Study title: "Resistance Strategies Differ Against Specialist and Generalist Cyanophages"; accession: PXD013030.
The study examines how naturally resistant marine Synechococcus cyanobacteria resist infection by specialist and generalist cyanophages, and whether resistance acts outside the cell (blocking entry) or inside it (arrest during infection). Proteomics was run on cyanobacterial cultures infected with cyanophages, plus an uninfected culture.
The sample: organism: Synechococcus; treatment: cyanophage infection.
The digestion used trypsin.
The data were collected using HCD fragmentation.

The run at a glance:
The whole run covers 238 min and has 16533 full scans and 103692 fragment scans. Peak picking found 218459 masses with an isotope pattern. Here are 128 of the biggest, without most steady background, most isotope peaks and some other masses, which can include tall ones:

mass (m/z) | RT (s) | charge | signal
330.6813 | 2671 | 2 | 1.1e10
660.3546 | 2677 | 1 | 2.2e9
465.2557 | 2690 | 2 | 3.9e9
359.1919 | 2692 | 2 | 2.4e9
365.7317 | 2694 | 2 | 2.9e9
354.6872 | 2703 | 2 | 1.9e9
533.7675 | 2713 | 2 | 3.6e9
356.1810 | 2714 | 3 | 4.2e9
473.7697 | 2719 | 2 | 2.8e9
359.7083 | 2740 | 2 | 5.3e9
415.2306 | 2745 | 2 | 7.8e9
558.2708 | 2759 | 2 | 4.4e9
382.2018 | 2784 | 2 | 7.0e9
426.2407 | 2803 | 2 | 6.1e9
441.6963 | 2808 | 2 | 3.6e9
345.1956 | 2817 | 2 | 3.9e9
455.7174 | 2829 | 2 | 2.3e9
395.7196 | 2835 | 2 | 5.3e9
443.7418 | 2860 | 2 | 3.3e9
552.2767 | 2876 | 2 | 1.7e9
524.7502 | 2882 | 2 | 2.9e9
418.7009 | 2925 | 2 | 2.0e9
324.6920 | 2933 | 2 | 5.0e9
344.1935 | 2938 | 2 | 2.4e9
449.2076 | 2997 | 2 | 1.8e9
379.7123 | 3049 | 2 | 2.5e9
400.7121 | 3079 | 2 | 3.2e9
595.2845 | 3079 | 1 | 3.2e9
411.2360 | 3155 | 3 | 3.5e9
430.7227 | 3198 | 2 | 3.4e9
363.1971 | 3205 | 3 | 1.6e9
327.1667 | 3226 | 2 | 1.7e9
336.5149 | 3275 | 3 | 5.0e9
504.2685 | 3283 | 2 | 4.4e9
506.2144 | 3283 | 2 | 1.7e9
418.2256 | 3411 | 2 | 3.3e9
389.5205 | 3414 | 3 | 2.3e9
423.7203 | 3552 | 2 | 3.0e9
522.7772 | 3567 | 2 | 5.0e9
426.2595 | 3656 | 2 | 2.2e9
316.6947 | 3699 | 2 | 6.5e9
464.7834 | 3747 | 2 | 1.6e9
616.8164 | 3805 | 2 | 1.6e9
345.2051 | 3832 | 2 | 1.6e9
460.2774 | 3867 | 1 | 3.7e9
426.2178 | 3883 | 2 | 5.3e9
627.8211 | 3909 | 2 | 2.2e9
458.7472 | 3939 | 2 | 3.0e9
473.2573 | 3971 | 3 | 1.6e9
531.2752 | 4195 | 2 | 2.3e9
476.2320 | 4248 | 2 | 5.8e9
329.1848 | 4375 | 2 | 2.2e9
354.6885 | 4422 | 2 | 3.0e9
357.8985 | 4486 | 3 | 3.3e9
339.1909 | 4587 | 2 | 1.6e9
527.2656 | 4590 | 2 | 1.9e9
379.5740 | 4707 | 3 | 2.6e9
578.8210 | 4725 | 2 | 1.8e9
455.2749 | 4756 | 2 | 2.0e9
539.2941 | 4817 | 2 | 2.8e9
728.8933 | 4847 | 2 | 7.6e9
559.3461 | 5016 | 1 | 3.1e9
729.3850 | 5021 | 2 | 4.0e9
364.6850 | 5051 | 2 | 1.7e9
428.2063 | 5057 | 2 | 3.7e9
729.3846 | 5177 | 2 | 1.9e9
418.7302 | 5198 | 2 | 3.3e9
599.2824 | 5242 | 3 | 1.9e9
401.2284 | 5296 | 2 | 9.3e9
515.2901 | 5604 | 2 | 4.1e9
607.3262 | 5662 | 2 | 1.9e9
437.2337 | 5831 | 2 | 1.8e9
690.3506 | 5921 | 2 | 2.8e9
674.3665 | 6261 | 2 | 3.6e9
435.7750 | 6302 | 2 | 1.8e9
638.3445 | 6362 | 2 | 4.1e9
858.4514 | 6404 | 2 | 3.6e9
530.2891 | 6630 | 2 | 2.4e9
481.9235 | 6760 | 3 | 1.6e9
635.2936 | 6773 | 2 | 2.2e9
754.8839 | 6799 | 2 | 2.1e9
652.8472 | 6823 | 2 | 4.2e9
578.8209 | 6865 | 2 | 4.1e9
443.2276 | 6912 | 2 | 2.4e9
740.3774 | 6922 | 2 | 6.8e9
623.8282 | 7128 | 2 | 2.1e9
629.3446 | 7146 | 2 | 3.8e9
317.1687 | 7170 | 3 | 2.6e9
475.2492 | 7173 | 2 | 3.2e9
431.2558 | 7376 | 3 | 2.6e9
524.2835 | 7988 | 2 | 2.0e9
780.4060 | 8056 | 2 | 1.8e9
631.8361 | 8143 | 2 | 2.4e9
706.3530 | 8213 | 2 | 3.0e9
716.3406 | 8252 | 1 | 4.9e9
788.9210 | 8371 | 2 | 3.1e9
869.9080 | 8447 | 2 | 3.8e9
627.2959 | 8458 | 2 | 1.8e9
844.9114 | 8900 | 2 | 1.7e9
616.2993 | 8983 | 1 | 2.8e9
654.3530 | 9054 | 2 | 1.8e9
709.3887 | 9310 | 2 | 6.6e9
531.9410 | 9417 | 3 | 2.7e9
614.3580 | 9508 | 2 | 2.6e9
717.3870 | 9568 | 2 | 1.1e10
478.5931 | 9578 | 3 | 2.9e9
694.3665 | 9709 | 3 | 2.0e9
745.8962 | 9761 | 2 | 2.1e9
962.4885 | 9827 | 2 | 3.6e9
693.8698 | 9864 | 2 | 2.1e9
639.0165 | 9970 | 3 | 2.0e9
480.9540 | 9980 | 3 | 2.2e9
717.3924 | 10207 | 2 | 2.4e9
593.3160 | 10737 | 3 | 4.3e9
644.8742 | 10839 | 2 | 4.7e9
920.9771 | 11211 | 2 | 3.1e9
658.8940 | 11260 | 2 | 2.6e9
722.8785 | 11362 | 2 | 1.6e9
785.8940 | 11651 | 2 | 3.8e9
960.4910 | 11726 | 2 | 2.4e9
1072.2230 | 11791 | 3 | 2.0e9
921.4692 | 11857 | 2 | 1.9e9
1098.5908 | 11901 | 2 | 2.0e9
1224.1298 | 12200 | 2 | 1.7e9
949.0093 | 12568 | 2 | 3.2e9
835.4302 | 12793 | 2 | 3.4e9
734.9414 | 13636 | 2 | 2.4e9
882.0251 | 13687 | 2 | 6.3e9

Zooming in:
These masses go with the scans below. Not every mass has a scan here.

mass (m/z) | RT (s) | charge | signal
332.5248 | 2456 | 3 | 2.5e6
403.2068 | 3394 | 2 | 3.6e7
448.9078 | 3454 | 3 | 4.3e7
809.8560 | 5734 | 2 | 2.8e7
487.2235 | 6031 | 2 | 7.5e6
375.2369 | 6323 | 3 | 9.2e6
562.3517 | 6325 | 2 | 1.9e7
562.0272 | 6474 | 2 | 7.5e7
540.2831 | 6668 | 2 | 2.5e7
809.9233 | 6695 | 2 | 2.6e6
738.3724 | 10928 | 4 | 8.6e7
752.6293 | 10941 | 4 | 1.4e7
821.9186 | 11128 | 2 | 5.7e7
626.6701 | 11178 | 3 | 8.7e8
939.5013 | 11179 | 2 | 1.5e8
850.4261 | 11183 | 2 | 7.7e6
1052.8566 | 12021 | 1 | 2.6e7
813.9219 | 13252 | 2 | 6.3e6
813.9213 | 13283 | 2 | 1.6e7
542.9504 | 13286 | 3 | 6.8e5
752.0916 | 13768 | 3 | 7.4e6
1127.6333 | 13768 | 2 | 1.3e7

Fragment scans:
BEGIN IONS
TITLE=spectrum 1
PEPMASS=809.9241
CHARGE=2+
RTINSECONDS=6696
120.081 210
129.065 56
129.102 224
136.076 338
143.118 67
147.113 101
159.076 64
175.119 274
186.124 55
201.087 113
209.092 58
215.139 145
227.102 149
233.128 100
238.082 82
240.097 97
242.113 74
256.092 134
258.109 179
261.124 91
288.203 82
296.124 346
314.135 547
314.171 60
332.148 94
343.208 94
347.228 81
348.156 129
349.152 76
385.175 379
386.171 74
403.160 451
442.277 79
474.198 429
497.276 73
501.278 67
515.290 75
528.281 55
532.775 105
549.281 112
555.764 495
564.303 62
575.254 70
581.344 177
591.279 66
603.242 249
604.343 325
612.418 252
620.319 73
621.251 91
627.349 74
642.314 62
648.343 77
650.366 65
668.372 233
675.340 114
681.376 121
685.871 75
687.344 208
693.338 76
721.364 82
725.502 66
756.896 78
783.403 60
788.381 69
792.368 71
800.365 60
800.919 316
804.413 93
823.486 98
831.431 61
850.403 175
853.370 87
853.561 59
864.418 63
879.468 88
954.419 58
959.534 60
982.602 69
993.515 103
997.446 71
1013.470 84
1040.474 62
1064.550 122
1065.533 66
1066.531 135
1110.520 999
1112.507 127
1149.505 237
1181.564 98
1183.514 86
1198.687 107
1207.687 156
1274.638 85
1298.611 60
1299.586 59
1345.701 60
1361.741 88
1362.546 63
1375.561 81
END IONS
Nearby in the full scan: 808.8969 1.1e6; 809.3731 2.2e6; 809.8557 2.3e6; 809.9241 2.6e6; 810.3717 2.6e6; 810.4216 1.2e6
Top hit: EQYSEEQLPVIKR 99%
Annotation: 175.119 = y1 +R, 612.418 = y5, 725.502 = y6 +L, 853.561 = y7 +Q, 982.602 = y8 +E, 1198.687 = y10 +SE, 1361.741 = y11 +Y, 681.376 = y11++, 258.109 = b2 +EQ, 240.097 = b2-H2O, 403.160 = b3-H2O, 1298.611 = b11-H2O, 800.919 = prec-H2O++, 136.076 = imm(Y)

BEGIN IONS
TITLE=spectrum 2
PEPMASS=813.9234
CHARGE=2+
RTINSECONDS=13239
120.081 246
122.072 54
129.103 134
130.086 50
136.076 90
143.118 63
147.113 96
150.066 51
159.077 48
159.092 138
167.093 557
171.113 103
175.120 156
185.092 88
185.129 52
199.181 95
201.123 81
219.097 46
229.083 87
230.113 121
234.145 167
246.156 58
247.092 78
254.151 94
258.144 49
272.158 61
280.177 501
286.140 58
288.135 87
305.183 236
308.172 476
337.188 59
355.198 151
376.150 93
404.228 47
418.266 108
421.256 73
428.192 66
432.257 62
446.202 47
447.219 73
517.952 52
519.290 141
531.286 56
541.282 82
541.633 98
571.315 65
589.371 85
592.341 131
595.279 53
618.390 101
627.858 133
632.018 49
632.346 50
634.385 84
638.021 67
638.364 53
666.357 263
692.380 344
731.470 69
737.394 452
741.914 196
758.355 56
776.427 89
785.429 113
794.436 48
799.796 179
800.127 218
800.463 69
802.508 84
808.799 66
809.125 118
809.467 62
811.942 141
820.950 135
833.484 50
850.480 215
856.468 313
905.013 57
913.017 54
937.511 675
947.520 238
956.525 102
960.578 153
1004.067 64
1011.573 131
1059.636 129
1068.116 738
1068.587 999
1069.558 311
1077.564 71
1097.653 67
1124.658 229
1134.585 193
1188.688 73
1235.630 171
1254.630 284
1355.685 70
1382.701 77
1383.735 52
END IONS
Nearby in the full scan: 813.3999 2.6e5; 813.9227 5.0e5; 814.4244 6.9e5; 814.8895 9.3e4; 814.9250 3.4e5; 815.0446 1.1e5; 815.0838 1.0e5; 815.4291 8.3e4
Top hit: IGTTWMSLAFSSVAR 99%
Annotation: 175.120 = y1 +R, 246.156 = y2 +A, 432.257 = y4 +SV, 519.290 = y5 +S, 666.357 = y6 +F, 737.394 = y7 +A, 850.480 = y8 +L, 937.511 = y9 +S, 1254.630 = y11 +WM, 1355.685 = y12 +T, 171.113 = b2 +IG, 272.158 = b3 +T, 254.151 = b3-H2O, 355.198 = b4-H2O, 541.282 = b5-H2O, 143.118 = a2, 258.144 = int. SVA, 446.202 = int. GTTW, 120.081 = imm(F), 159.092 = imm(W)

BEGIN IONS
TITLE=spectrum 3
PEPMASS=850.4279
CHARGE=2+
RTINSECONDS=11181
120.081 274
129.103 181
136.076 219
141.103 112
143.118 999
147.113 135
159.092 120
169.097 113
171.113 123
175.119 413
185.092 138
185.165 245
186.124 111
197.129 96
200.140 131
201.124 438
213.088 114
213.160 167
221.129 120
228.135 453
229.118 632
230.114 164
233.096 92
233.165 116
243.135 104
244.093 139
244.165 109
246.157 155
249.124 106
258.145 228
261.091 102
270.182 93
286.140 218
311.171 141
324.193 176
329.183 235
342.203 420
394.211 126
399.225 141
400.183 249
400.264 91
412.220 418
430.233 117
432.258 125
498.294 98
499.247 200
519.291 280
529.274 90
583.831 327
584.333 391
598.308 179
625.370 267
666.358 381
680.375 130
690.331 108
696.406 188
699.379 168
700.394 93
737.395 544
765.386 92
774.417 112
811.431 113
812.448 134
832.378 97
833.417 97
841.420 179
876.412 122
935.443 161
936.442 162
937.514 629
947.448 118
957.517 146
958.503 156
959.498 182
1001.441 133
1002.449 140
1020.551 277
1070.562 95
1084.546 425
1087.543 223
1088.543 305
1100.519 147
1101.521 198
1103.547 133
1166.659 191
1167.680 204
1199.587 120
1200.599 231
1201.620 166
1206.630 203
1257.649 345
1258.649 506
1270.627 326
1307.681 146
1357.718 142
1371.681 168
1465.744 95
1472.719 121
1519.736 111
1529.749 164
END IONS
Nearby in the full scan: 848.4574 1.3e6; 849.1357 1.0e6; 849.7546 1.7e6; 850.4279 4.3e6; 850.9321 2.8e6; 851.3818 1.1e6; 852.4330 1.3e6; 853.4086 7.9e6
Relative to scan 2, this peptide measures about 73.01 Da heavier. Shared peaks include that scan's y1, y2, y4, y5, y6, y7 and y9.
Top hit: [+57.0215]-IGTTWM[+15.9949]SLAFSSVAR 85%
Annotation: 175.119 = y1 +R, 246.157 = y2 +A, 432.258 = y4 +SV, 519.291 = y5 +S, 666.358 = y6 +F, 737.395 = y7 +A, 937.514 = y9 +SL, 1084.546 = y10 +M[+15.9949], 1270.627 = y11 +W, 1371.681 = y12 +T, 1472.719 = y13 +T, 1529.749 = y14 +G, 765.386 = y14++, 171.113 = b1 +[+57.0215]-I, 228.135 = b2 +G, 329.183 = b3 +T, 430.233 = b4 +T, 1020.551 = y10-CH4SO, 1206.630 = y11-CH4SO, 1307.681 = y12-CH4SO, 1465.744 = y14-CH4SO, 311.171 = b3-H2O, 412.220 = b4-H2O, 598.308 = b5-H2O, 832.378 = b7-H2O, 143.118 = a1, 200.140 = a2, 841.420 = prec-H2O++, 258.145 = int. SVA, 120.081 = imm(F), 159.092 = imm(W)

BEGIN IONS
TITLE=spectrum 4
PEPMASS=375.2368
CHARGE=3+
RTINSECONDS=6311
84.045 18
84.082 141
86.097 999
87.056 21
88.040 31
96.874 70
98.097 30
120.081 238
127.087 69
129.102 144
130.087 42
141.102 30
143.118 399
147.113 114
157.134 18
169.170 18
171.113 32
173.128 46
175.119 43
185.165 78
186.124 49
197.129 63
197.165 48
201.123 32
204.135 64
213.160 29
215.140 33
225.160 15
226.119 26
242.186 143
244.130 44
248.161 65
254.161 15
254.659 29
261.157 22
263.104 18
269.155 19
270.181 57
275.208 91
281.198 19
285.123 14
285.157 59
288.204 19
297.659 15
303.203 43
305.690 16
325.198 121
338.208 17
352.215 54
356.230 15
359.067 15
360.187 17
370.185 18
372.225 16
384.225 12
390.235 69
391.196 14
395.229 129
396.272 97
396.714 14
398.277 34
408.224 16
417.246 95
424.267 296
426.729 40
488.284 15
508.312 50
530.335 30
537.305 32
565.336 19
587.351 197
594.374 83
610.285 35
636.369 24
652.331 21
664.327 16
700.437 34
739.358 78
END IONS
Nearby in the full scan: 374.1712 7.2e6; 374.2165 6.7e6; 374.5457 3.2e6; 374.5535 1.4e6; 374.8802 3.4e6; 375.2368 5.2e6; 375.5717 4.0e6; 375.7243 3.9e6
Top hit: RPAVLGINVGK 99%
Annotation: 147.113 = y1 +K, 204.135 = y2 +G, 303.203 = y3 +V, 417.246 = y4 +N, 530.335 = y5 +I, 587.351 = y6 +G, 700.437 = y7 +L, 254.161 = b2 +RP, 325.198 = b3 +A, 424.267 = b4 +V, 594.374 = b6 +LG, 129.102 = y1-H2O, 130.087 = y1-NH3, 186.124 = y2-H2O, 396.272 = a4, 270.181 = int. VLG, 285.157 = int. GIN, 384.225 = int. GINV, 84.082 = imm(K-NH3), 86.097 = imm(L/I), 87.056 = imm(N)

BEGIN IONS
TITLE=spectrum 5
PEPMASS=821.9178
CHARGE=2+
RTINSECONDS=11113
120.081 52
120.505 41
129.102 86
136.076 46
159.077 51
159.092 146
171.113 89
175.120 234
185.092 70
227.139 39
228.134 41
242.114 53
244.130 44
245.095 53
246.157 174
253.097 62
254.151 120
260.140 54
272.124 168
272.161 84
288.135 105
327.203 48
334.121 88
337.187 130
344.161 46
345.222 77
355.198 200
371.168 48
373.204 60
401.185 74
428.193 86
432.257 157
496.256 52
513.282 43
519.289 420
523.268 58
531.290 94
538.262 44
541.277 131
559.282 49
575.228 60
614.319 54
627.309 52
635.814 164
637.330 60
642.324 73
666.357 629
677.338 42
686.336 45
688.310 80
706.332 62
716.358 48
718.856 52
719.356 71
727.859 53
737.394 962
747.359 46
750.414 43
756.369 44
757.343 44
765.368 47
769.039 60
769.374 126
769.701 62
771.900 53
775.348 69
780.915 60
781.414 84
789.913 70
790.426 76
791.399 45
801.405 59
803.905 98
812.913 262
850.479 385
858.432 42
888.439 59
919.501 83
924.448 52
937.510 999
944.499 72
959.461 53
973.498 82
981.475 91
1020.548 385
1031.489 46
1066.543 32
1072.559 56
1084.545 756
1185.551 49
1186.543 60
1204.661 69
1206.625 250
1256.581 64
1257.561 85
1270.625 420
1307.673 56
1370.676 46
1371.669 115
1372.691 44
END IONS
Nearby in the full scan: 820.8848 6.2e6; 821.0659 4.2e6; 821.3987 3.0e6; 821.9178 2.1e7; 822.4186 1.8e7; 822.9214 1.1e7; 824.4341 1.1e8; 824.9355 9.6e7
Against scan 3, the neutral mass is about 57.02 Da lighter. Recurring here: that scan's y4, y5, y6, y7, y9, y10, y11 and y12. Shifted by that mass: that scan's b2 to 171.113, b3 to 272.161, b4 to 373.204.
Top hit: IGTTWM[+15.9949]SLAFSSVAR 99%
Annotation: 175.120 = y1 +R, 246.157 = y2 +A, 345.222 = y3 +V, 432.257 = y4 +S, 519.289 = y5 +S, 666.357 = y6 +F, 737.394 = y7 +A, 850.479 = y8 +L, 937.510 = y9 +S, 1084.545 = y10 +M[+15.9949], 1270.625 = y11 +W, 635.814 = y11++, 1371.669 = y12 +T, 686.336 = y12++, 765.368 = y14++ +GT, 171.113 = b2 +IG, 272.161 = b3 +T, 373.204 = b4 +T, 559.282 = b5 +W, 706.332 = b6 +M[+15.9949], 919.501 = y9-H2O, 1020.548 = y10-CH4SO, 1066.543 = y10-H2O, 1206.625 = y11-CH4SO, 627.309 = y11-NH3++, 1307.673 = y12-CH4SO, 677.338 = y12-H2O++, 727.859 = y13-H2O++, 756.369 = y14-H2O++, 254.151 = b3-H2O, 355.198 = b4-H2O, 541.277 = b5-H2O, 642.324 = b6-CH4SO, 688.310 = b6-H2O, 775.348 = b7-H2O, 888.439 = b8-H2O, 959.461 = b9-H2O, 531.290 = a5, 789.913 = prec-CH4SO++, 812.913 = prec-H2O++, 159.077 = int. GT, 260.140 = int. TW-CO, 288.135 = int. TW, 334.121 = int. WM[+15.9949], 120.081 = imm(F), 159.092 = imm(W)

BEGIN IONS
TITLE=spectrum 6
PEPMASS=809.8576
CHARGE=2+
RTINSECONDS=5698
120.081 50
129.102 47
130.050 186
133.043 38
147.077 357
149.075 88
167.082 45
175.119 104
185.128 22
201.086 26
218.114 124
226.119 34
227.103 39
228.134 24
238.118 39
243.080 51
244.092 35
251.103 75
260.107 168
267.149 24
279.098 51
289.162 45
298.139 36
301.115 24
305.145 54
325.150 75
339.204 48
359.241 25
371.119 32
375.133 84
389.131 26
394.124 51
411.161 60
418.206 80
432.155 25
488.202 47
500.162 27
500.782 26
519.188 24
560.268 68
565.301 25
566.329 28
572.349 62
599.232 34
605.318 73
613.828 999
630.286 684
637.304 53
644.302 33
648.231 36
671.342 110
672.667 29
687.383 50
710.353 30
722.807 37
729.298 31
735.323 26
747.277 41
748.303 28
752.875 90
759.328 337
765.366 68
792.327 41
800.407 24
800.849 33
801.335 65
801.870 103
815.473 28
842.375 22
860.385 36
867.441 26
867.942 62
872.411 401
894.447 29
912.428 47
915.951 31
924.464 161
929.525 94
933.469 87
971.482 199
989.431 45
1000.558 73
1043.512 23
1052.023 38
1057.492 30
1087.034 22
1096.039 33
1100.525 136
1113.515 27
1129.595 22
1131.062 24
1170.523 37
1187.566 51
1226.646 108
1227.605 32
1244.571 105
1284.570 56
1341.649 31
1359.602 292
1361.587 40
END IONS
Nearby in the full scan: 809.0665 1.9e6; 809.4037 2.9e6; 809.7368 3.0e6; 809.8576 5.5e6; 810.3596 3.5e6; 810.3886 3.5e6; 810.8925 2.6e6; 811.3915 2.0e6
Top hit: MQDGSEVLEPDENR 99%
Annotation: 175.119 = y1 +R, 289.162 = y2 +N, 418.206 = y3 +E, 630.286 = y5 +PD, 759.328 = y6 +E, 872.411 = y7 +L, 971.482 = y8 +V, 1100.525 = y9 +E, 1187.566 = y10 +S, 1244.571 = y11 +G, 1359.602 = y12 +D, 260.107 = b2 +MQ, 375.133 = b3 +D, 432.155 = b4 +G, 519.188 = b5 +S, 648.231 = b6 +E, 860.385 = b8 +VL, 989.431 = b9 +E, 1170.523 = y10-NH3, 735.323 = y13-H2O++, 243.080 = b2-NH3, 842.375 = b8-H2O, 800.849 = prec-H2O++, 801.335 = prec-NH3++, 301.115 = int. QDG, 389.131 = int. DGSE

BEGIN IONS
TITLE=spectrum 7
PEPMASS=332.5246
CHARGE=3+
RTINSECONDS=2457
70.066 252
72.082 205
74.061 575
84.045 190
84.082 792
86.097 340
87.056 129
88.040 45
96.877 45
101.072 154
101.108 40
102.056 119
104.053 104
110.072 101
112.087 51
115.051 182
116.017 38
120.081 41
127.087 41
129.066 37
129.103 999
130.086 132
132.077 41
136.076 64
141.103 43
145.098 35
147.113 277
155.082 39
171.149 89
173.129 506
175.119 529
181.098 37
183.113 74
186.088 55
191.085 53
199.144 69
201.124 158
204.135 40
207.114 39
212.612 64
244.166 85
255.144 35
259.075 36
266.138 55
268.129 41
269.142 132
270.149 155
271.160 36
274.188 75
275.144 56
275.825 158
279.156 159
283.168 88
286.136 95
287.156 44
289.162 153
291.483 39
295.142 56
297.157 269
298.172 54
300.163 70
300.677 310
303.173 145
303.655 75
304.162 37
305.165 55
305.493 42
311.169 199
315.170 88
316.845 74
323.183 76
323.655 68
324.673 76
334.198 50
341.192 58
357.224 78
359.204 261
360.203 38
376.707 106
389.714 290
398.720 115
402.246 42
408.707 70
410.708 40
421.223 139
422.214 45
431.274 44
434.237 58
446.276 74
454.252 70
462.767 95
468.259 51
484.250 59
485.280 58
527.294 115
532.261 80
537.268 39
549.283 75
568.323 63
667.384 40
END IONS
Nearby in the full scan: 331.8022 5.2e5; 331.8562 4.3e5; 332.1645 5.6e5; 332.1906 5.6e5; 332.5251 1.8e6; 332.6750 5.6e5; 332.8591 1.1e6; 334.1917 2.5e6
Top hit: AKEVLH[+57.0215]NK 35%
Annotation: 147.113 = y1 +K, 74.061 = y1++, 568.323 = y4 +LH[+57.0215]N, 667.384 = y5 +V, 334.198 = y5++, 398.720 = y6++ +E, 462.767 = y7++ +K, 129.103 = y1-H2O, 130.086 = y1-NH3, 389.714 = y6-H2O++, 454.252 = y7-NH3++, 183.113 = b2-NH3, 311.169 = b3-H2O, 359.204 = b6-H2O++, 422.214 = int. LH[+57.0215]N, 72.082 = imm(V), 84.045 = imm(E-H2O), 84.082 = imm(K-NH3), 86.097 = imm(L/I), 87.056 = imm(N), 101.108 = imm(K), 102.056 = imm(E), 110.072 = imm(H)

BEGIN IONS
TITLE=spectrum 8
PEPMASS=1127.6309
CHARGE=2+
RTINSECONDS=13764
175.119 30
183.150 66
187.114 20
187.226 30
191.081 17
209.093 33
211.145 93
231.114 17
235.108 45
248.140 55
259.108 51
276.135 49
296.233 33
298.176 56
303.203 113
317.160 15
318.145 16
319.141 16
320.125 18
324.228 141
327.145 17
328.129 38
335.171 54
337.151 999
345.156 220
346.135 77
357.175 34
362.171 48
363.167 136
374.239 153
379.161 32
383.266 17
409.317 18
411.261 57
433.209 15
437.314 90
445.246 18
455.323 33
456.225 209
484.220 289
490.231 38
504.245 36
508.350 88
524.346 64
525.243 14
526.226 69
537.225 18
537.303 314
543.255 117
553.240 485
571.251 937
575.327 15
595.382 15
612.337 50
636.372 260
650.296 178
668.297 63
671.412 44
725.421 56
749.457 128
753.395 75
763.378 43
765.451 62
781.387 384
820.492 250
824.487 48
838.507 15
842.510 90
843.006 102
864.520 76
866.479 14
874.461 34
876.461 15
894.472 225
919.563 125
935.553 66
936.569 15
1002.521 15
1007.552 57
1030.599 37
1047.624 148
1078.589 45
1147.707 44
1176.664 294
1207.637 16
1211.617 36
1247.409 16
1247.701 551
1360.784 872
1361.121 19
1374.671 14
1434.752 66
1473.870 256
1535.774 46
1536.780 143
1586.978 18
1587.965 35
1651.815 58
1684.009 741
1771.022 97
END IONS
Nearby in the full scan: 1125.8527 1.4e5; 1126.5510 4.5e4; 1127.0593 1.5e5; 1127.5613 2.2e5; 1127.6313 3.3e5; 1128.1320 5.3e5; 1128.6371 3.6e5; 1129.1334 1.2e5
Top hit: [-17.0265]-QPQFSPLILAEQVAIVYAGVK 99%
Annotation: 303.203 = y3 +GVK, 374.239 = y4 +A, 537.303 = y5 +Y, 636.372 = y6 +V, 749.457 = y7 +I, 820.492 = y8 +A, 919.563 = y9 +V, 1047.624 = y10 +Q, 1176.664 = y11 +E, 1247.701 = y12 +A, 1360.784 = y13 +L, 1473.870 = y14 +I, 1684.009 = y16 +PL, 842.510 = y16++, 1771.022 = y17 +S, 209.093 = b2 +[-17.0265]-QP, 337.151 = b3 +Q, 484.220 = b4 +F, 571.251 = b5 +S, 668.297 = b6 +P, 781.387 = b7 +L, 894.472 = b8 +I, 1007.552 = b9 +L, 1078.589 = b10 +A, 1207.637 = b11 +E, 1434.752 = b13 +QV, 1030.599 = y10-NH3, 191.081 = b2-H2O, 319.141 = b3-H2O, 320.125 = b3-NH3, 553.240 = b5-H2O, 650.296 = b6-H2O, 763.378 = b7-H2O, 876.461 = b8-H2O, 456.225 = a4, 543.255 = a5, 753.395 = a7, 866.479 = a8, 183.150 = int. PL-CO, 211.145 = int. PL, 235.108 = int. FS, 248.140 = int. QF-CO, 276.135 = int. QF, 298.176 = int. SPL, 324.228 = int. PLI, 345.156 = int. QFS-H2O, 357.175 = int. EQV, 363.167 = int. QFS, 383.266 = int. VAIV, 411.261 = int. SPLI, 437.314 = int. PLIL, 445.246 = int. FSPL, 508.350 = int. PLILA, 843.006 = y16++ 13C

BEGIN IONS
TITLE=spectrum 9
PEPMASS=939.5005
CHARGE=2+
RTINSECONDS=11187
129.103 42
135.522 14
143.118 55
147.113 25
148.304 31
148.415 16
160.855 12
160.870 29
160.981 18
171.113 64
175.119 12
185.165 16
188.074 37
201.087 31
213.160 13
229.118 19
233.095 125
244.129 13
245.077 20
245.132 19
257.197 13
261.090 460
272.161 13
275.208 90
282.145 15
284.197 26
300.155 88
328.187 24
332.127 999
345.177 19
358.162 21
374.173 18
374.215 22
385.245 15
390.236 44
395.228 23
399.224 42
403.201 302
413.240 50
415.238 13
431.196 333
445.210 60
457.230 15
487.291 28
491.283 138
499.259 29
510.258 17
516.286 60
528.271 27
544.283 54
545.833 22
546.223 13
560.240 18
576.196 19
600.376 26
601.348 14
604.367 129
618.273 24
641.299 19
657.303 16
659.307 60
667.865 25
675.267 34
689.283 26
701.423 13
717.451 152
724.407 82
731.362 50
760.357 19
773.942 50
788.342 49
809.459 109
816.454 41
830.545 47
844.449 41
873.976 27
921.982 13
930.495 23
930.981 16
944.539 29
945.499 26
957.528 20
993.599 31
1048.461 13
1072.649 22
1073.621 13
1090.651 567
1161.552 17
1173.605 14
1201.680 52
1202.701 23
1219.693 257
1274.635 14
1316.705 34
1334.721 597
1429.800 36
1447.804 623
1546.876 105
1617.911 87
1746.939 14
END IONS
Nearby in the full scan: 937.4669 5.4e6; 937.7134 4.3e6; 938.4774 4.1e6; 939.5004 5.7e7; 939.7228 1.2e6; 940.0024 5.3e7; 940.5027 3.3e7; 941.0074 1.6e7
Top hit: MEAVLDEPYILLTDKK 99%
Annotation: 147.113 = y1 +K, 275.208 = y2 +K, 390.236 = y3 +D, 491.283 = y4 +T, 604.367 = y5 +L, 717.451 = y6 +L, 993.599 = y8 +YI, 1090.651 = y9 +P, 545.833 = y9++, 1219.693 = y10 +E, 1334.721 = y11 +D, 667.865 = y11++, 1447.804 = y12 +L, 724.407 = y12++, 1546.876 = y13 +V, 773.942 = y13++, 1617.911 = y14 +A, 809.459 = y14++, 1746.939 = y15 +E, 873.976 = y15++, 261.090 = b2 +ME, 332.127 = b3 +A, 431.196 = b4 +V, 544.283 = b5 +L, 659.307 = b6 +D, 1048.461 = b9 +EPY, 1161.552 = b10 +I, 1274.635 = b11 +L, 129.103 = y1-H2O, 257.197 = y2-H2O, 1072.649 = y9-H2O, 1073.621 = y9-NH3, 1201.680 = y10-H2O, 601.348 = y10-H2O++, 1316.705 = y11-H2O, 1429.800 = y12-H2O, 641.299 = b6-H2O, 233.095 = a2, 403.201 = a4, 516.286 = a5, 930.495 = prec-H2O++, 930.981 = prec-NH3++, 143.118 = int. AV-CO, 171.113 = int. AV, 185.165 = int. VL-CO, 201.087 = int. EA, 213.160 = int. VL, 229.118 = int. LD, 244.129 = int. DK, 245.077 = int. DE, 282.145 = int. EAV-H2O, 284.197 = int. AVL, 300.155 = int. EAV, 328.187 = int. VLD, 345.177 = int. TDK, 358.162 = int. LDE, 399.224 = int. AVLD, 413.240 = int. EAVL, 457.230 = int. VLDE, 487.291 = int. PYIL, 600.376 = int. PYILL, 701.423 = int. PYILLT

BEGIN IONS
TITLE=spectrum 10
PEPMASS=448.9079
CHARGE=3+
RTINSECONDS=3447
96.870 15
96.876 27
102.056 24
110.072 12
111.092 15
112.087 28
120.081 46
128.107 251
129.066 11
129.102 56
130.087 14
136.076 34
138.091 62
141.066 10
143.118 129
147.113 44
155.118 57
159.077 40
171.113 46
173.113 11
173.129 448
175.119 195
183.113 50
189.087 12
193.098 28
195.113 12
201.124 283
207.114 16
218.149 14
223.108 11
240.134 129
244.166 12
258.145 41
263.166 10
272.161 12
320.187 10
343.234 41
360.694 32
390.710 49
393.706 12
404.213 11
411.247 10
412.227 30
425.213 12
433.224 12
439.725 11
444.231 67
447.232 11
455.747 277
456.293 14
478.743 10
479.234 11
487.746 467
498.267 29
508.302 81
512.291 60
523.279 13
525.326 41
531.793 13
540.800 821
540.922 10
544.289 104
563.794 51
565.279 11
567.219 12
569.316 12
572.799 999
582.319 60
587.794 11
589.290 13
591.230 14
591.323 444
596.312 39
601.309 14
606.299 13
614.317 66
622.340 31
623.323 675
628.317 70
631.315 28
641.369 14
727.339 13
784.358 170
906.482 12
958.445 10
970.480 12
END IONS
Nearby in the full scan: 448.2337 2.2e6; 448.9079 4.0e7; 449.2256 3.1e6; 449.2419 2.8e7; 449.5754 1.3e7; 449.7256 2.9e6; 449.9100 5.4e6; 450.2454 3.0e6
Top hit: VTGISTM[+15.9949]NPPRR 99%
Annotation: 175.119 = y1 +R, 525.326 = y4 +PPR, 263.166 = y4++, 320.187 = y5++ +N, 393.706 = y6++ +M[+15.9949], 444.231 = y7++ +T, 487.746 = y8++ +S, 544.289 = y9++ +I, 572.799 = y10++ +G, 623.323 = y11++ +T, 201.124 = b2 +VT, 258.145 = b3 +G, 411.247 = y3-NH3, 508.302 = y4-NH3, 622.340 = y5-NH3, 455.747 = y8-CH4SO++, 478.743 = y8-H2O++, 479.234 = y8-NH3++, 512.291 = y9-CH4SO++, 540.800 = y10-CH4SO++, 563.794 = y10-H2O++, 591.323 = y11-CH4SO++, 614.317 = y11-H2O++, 183.113 = b2-H2O, 240.134 = b3-H2O, 173.129 = a2, 141.066 = int. TG-H2O, 143.118 = int. GI-CO, 159.077 = int. TG, 171.113 = int. GI, 189.087 = int. ST, 195.113 = int. PP, 272.161 = int. TGI, 112.087 = imm(R-NH3)

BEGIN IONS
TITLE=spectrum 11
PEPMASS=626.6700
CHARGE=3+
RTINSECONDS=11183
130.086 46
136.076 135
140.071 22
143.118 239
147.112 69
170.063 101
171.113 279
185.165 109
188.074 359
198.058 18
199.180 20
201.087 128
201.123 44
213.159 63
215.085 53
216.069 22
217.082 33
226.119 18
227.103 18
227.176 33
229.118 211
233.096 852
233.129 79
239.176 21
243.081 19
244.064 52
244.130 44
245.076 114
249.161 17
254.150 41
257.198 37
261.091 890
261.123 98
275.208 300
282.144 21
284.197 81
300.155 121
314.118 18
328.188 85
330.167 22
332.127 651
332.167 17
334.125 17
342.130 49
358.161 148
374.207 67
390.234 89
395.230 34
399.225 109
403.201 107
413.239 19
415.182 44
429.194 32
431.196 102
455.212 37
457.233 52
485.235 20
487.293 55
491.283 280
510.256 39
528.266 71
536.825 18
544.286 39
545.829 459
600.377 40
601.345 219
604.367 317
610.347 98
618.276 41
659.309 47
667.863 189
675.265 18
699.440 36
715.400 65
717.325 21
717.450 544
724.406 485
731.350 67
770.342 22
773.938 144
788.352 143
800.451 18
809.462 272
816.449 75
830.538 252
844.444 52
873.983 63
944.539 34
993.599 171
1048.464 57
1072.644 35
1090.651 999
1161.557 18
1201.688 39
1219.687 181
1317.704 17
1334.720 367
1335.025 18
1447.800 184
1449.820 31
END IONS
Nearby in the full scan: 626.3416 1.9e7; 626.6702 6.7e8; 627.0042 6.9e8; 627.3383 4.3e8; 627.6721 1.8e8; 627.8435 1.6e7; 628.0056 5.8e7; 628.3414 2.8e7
The same neutral mass as scan 9, at another charge and at about the same time. Shared peaks include that scan's y10, y11, y11++, y12, y12++, y13++, y14++ and y15++.
Top hit: MEAVLDEPYILLTDKK 99%
Annotation: 147.112 = y1 +K, 275.208 = y2 +K, 390.234 = y3 +D, 491.283 = y4 +T, 604.367 = y5 +L, 717.450 = y6 +L, 830.538 = y7 +I, 993.599 = y8 +Y, 1090.651 = y9 +P, 545.829 = y9++, 1219.687 = y10 +E, 610.347 = y10++, 1334.720 = y11 +D, 667.863 = y11++, 1447.800 = y12 +L, 724.406 = y12++, 773.938 = y13++ +V, 809.462 = y14++ +A, 873.983 = y15++ +E, 261.091 = b2 +ME, 332.127 = b3 +A, 431.196 = b4 +V, 544.286 = b5 +L, 659.309 = b6 +D, 788.352 = b7 +E, 1048.464 = b9 +PY, 1161.557 = b10 +I, 130.086 = y1-NH3, 257.198 = y2-H2O, 699.440 = y6-H2O, 1072.644 = y9-H2O, 536.825 = y9-H2O++, 1201.688 = y10-H2O, 601.345 = y10-H2O++, 1317.704 = y11-NH3, 715.400 = y12-H2O++, 800.451 = y14-H2O++, 243.081 = b2-H2O, 314.118 = b3-H2O, 770.342 = b7-H2O, 233.096 = a2, 403.201 = a4, 143.118 = int. AV-CO, 171.113 = int. AV, 185.165 = int. VL-CO, 199.180 = int. IL-CO, 201.087 = int. EA, 201.123 = int. LD-CO, 213.159 = int. VL, 217.082 = int. TD, 227.103 = int. EP, 227.176 = int. IL, 229.118 = int. LD, 233.129 = int. PY-CO, 244.130 = int. DK, 245.076 = int. DE, 261.123 = int. PY, 282.144 = int. EAV-H2O, 284.197 = int. AVL, 300.155 = int. EAV, 328.188 = int. VLD, 330.167 = int. LTD, 342.130 = int. DEP, 358.161 = int. LDE, 374.207 = int. PYI, 399.225 = int. AVLD, 413.239 = int. EAVL, 455.212 = int. LDEP, 457.233 = int. VLDE, 487.293 = int. PYIL, 600.377 = int. PYILL, 136.076 = imm(Y)

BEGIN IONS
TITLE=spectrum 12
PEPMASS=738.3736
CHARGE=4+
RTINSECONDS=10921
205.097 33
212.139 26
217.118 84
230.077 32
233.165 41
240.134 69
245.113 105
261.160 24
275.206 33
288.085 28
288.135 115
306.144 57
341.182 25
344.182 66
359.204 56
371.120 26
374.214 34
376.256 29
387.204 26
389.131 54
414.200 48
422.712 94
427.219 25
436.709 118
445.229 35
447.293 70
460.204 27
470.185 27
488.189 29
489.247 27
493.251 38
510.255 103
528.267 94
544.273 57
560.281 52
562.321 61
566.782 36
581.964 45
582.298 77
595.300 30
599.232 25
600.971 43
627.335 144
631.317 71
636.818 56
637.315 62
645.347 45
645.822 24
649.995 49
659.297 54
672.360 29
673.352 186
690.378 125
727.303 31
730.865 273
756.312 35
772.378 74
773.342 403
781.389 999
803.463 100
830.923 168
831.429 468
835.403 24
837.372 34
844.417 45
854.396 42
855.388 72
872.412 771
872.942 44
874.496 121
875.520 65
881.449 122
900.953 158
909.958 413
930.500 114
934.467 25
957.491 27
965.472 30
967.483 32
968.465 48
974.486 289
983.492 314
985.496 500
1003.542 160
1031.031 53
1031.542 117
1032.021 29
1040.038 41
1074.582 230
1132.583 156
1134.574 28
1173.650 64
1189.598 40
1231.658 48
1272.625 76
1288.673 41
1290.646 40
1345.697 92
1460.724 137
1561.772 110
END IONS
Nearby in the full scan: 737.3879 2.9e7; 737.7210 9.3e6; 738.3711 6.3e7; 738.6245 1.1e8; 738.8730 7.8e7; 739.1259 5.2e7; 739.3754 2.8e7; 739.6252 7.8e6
Top hit: KQTGEDNVLFGTVTN[+0.9840]GDVAEAIQDATKK 99%
Annotation: 275.206 = y2 +KK, 376.256 = y3 +T, 447.293 = y4 +A, 562.321 = y5 +D, 690.378 = y6 +Q, 803.463 = y7 +I, 874.496 = y8 +A, 1003.542 = y9 +E, 1074.582 = y10 +A, 1173.650 = y11 +V, 1288.673 = y12 +D, 1345.697 = y13 +G, 673.352 = y13++, 1460.724 = y14 +N[+0.9840], 730.865 = y14++, 1561.772 = y15 +T, 781.389 = y15++, 830.923 = y16++ +V, 881.449 = y17++ +T, 909.958 = y18++ +G, 983.492 = y19++ +F, 1040.038 = y20++ +L, 544.273 = b5, 659.297 = b6 +D, 773.342 = b7 +N, 872.412 = b8 +V, 436.709 = b8++, 985.496 = b9 +L, 493.251 = b9++, 566.782 = b10++ +F, 595.300 = b11++ +G, 645.822 = b12++ +T, 772.378 = y15-H2O++, 872.942 = y17-NH3++, 900.953 = y18-H2O++, 1031.031 = y20-H2O++, 240.134 = b2-NH3, 341.182 = b3-NH3, 756.312 = b7-NH3, 854.396 = b8-H2O, 855.388 = b8-NH3, 967.483 = b9-H2O, 968.465 = b9-NH3, 1272.625 = b12-H2O, 636.818 = b12-H2O++, 965.472 = b19-H2O++, 844.417 = a8, 205.097 = int. FG, 230.077 = int. DN, 233.165 = int. LF-CO, 261.160 = int. LF, 288.085 = int. N[+0.9840]GD, 288.135 = int. FGT-H2O, 306.144 = int. FGT, 389.131 = int. TN[+0.9840]GD, 637.315 = b12-H2O++ 13C

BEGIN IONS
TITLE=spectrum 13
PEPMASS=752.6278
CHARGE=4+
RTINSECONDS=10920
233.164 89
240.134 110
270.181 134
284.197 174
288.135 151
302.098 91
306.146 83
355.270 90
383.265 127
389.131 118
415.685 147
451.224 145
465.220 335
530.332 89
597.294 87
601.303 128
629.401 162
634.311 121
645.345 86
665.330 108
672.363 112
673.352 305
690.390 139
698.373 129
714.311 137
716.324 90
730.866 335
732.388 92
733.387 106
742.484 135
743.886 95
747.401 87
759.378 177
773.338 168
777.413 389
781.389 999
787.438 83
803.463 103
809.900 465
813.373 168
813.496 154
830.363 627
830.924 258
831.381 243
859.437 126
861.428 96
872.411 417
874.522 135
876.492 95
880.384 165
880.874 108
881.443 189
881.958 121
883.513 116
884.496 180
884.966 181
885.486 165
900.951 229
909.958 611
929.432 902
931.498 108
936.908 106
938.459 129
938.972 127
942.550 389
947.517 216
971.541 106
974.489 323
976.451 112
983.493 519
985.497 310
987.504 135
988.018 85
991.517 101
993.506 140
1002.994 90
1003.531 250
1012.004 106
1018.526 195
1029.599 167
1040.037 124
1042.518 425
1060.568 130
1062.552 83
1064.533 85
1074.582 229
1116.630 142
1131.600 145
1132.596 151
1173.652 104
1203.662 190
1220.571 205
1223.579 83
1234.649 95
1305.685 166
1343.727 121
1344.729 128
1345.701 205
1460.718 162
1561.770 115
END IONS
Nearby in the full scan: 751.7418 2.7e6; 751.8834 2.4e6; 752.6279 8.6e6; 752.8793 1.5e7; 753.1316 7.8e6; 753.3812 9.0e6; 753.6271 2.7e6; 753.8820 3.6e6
Top hit: no confident match

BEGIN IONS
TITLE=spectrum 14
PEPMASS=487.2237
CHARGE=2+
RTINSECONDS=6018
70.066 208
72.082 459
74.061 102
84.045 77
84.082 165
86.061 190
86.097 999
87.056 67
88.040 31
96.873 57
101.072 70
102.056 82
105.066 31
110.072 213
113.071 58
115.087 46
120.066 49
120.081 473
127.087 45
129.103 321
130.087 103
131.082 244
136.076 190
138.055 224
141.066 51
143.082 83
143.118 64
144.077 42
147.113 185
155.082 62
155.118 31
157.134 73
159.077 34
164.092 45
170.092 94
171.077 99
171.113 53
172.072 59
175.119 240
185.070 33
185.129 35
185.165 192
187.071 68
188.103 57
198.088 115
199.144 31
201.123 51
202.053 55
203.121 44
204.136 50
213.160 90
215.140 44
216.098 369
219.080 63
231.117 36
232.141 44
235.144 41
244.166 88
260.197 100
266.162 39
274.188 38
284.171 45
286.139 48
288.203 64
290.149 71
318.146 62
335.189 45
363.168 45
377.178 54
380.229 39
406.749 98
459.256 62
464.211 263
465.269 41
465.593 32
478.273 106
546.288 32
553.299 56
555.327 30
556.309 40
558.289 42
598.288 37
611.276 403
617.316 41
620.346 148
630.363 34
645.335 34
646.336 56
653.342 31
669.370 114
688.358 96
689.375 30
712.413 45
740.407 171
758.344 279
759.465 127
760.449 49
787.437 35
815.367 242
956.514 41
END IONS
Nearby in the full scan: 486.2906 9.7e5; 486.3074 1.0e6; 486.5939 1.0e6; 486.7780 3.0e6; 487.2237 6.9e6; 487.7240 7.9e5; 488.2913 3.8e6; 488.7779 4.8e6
Top hit: [+57.0215]-TGFFSSDR 85%
Annotation: 175.119 = y1 +R, 290.149 = y2 +D, 377.178 = y3 +S, 464.211 = y4 +S, 611.276 = y5 +F, 758.344 = y6 +F, 815.367 = y7 +G, 159.077 = b1 +[+57.0215]-T, 216.098 = b2 +G, 363.168 = b3 +F, 198.088 = b2-H2O, 131.082 = a1, 188.103 = a2, 74.061 = imm(T), 88.040 = imm(D), 120.081 = imm(F)

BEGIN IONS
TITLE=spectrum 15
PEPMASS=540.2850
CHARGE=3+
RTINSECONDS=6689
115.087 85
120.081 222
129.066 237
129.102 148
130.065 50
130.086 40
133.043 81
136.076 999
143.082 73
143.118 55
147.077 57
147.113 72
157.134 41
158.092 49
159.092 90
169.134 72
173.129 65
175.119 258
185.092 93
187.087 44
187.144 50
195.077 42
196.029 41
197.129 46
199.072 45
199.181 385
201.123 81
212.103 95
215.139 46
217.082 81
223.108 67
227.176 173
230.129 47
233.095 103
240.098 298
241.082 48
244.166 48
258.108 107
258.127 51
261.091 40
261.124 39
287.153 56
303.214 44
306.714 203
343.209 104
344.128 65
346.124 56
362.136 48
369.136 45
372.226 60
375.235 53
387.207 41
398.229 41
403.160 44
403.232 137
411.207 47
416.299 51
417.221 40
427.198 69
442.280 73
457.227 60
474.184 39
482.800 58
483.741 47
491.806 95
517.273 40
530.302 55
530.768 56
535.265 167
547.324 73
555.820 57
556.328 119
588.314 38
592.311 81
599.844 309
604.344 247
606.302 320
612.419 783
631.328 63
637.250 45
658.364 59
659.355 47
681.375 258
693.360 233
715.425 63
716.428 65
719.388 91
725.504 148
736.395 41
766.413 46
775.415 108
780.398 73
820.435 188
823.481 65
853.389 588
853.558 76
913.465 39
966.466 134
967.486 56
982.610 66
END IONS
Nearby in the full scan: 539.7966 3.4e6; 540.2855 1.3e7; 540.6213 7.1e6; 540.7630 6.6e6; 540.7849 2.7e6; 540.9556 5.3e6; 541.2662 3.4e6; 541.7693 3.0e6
The same neutral mass as scan 1, in a different charge state and at about the same time. Shared peaks include that scan's b2, y1, y5, y6, y7, y8 and y11++.
Top hit: EQYSEEQLPVIKR 99%
Annotation: 175.119 = y1 +R, 303.214 = y2 +K, 416.299 = y3 +I, 612.419 = y5 +PV, 306.714 = y5++, 725.504 = y6 +L, 853.558 = y7 +Q, 982.610 = y8 +E, 491.806 = y8++, 556.328 = y9++ +E, 599.844 = y10++ +S, 681.375 = y11++ +Y, 258.108 = b2 +EQ, 637.250 = b5 +YSE, 158.092 = y1-NH3, 482.800 = y8-H2O++, 547.324 = y9-H2O++, 736.395 = y12-H2O++, 240.098 = b2-H2O, 241.082 = b2-NH3, 403.160 = b3-H2O, 346.124 = int. SEE, 474.184 = int. SEEQ, 136.076 = imm(Y)
Probably co-isolated: ILC[+57.0215]TSAWTK, charge 2, m/z 540.28; its peaks: 147.113 = y1, 227.176 = b2, 387.207 = b3, 592.311 = y5, 693.360 = y6, 853.389 = y7, 966.466 = y8

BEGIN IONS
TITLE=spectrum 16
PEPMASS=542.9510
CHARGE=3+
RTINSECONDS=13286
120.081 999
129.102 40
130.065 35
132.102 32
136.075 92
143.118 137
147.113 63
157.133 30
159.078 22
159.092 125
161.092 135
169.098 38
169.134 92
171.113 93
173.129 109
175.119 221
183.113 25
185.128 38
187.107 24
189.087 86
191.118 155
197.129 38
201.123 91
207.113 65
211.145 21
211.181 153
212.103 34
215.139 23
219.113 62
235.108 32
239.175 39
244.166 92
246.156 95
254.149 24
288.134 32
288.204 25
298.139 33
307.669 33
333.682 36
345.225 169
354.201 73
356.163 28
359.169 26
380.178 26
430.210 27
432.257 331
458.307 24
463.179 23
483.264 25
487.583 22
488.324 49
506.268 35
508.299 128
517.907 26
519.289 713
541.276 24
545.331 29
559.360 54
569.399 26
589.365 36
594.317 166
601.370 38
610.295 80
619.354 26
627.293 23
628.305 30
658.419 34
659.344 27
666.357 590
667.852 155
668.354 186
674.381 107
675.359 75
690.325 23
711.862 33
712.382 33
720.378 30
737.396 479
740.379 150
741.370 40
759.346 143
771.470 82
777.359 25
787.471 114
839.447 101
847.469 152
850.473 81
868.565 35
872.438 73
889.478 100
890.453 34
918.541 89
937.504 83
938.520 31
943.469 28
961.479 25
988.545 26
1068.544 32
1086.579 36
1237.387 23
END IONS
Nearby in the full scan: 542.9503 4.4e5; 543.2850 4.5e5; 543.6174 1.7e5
Same neutral mass as scan 2, in a different charge state. Recurring here: that scan's y1, y2, y4, y5, y6, y7, y8 and y9.
Top hit: IGTTWMSLAFSSVAR 99%
Annotation: 175.119 = y1 +R, 246.156 = y2 +A, 345.225 = y3 +V, 432.257 = y4 +S, 519.289 = y5 +S, 666.357 = y6 +F, 333.682 = y6++, 737.396 = y7 +A, 850.473 = y8 +L, 937.504 = y9 +S, 1068.544 = y10 +M, 171.113 = b2 +IG, 690.325 = b6, 777.359 = b7 +S, 890.453 = b8 +L, 961.479 = b9 +A, 254.149 = b3-H2O, 541.276 = b5-H2O, 759.346 = b7-H2O, 872.438 = b8-H2O, 943.469 = b9-H2O, 143.118 = a2, 244.166 = a3, 157.133 = int. LA-CO, 169.098 = int. SV-H2O, 173.129 = int. SL-CO, 183.113 = int. SL-H2O, 185.128 = int. LA, 187.107 = int. SV, 191.118 = int. AF-CO, 201.123 = int. SL, 207.113 = int. FS-CO, 219.113 = int. AF, 235.108 = int. FS, 288.134 = int. TW, 120.081 = imm(F), 159.092 = imm(W)

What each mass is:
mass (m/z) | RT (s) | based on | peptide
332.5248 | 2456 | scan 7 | AKEVLH[+57.0215]NK (only a guess)
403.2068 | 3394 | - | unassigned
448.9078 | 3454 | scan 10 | VTGISTM[+15.9949]NPPRR
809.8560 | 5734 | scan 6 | MQDGSEVLEPDENR
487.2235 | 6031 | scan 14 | [+57.0215]-TGFFSSDR
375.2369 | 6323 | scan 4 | RPAVLGINVGK
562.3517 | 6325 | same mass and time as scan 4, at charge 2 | RPAVLGINVGK
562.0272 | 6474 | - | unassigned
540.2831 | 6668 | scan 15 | EQYSEEQLPVIKR
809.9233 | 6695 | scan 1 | EQYSEEQLPVIKR
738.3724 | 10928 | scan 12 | KQTGEDNVLFGTVTN[+0.9840]GDVAEAIQDATKK
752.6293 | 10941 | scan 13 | unassigned
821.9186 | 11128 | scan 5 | IGTTWM[+15.9949]SLAFSSVAR
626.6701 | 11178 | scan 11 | MEAVLDEPYILLTDKK
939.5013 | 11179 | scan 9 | MEAVLDEPYILLTDKK
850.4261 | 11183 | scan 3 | [+57.0215]-IGTTWM[+15.9949]SLAFSSVAR
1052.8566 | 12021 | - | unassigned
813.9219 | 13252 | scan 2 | IGTTWMSLAFSSVAR
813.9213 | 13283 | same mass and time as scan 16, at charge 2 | IGTTWMSLAFSSVAR
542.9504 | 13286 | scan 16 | IGTTWMSLAFSSVAR
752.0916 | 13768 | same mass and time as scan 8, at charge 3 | [-17.0265]-QPQFSPLILAEQVAIVYAGVK
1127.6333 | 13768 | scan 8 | [-17.0265]-QPQFSPLILAEQVAIVYAGVK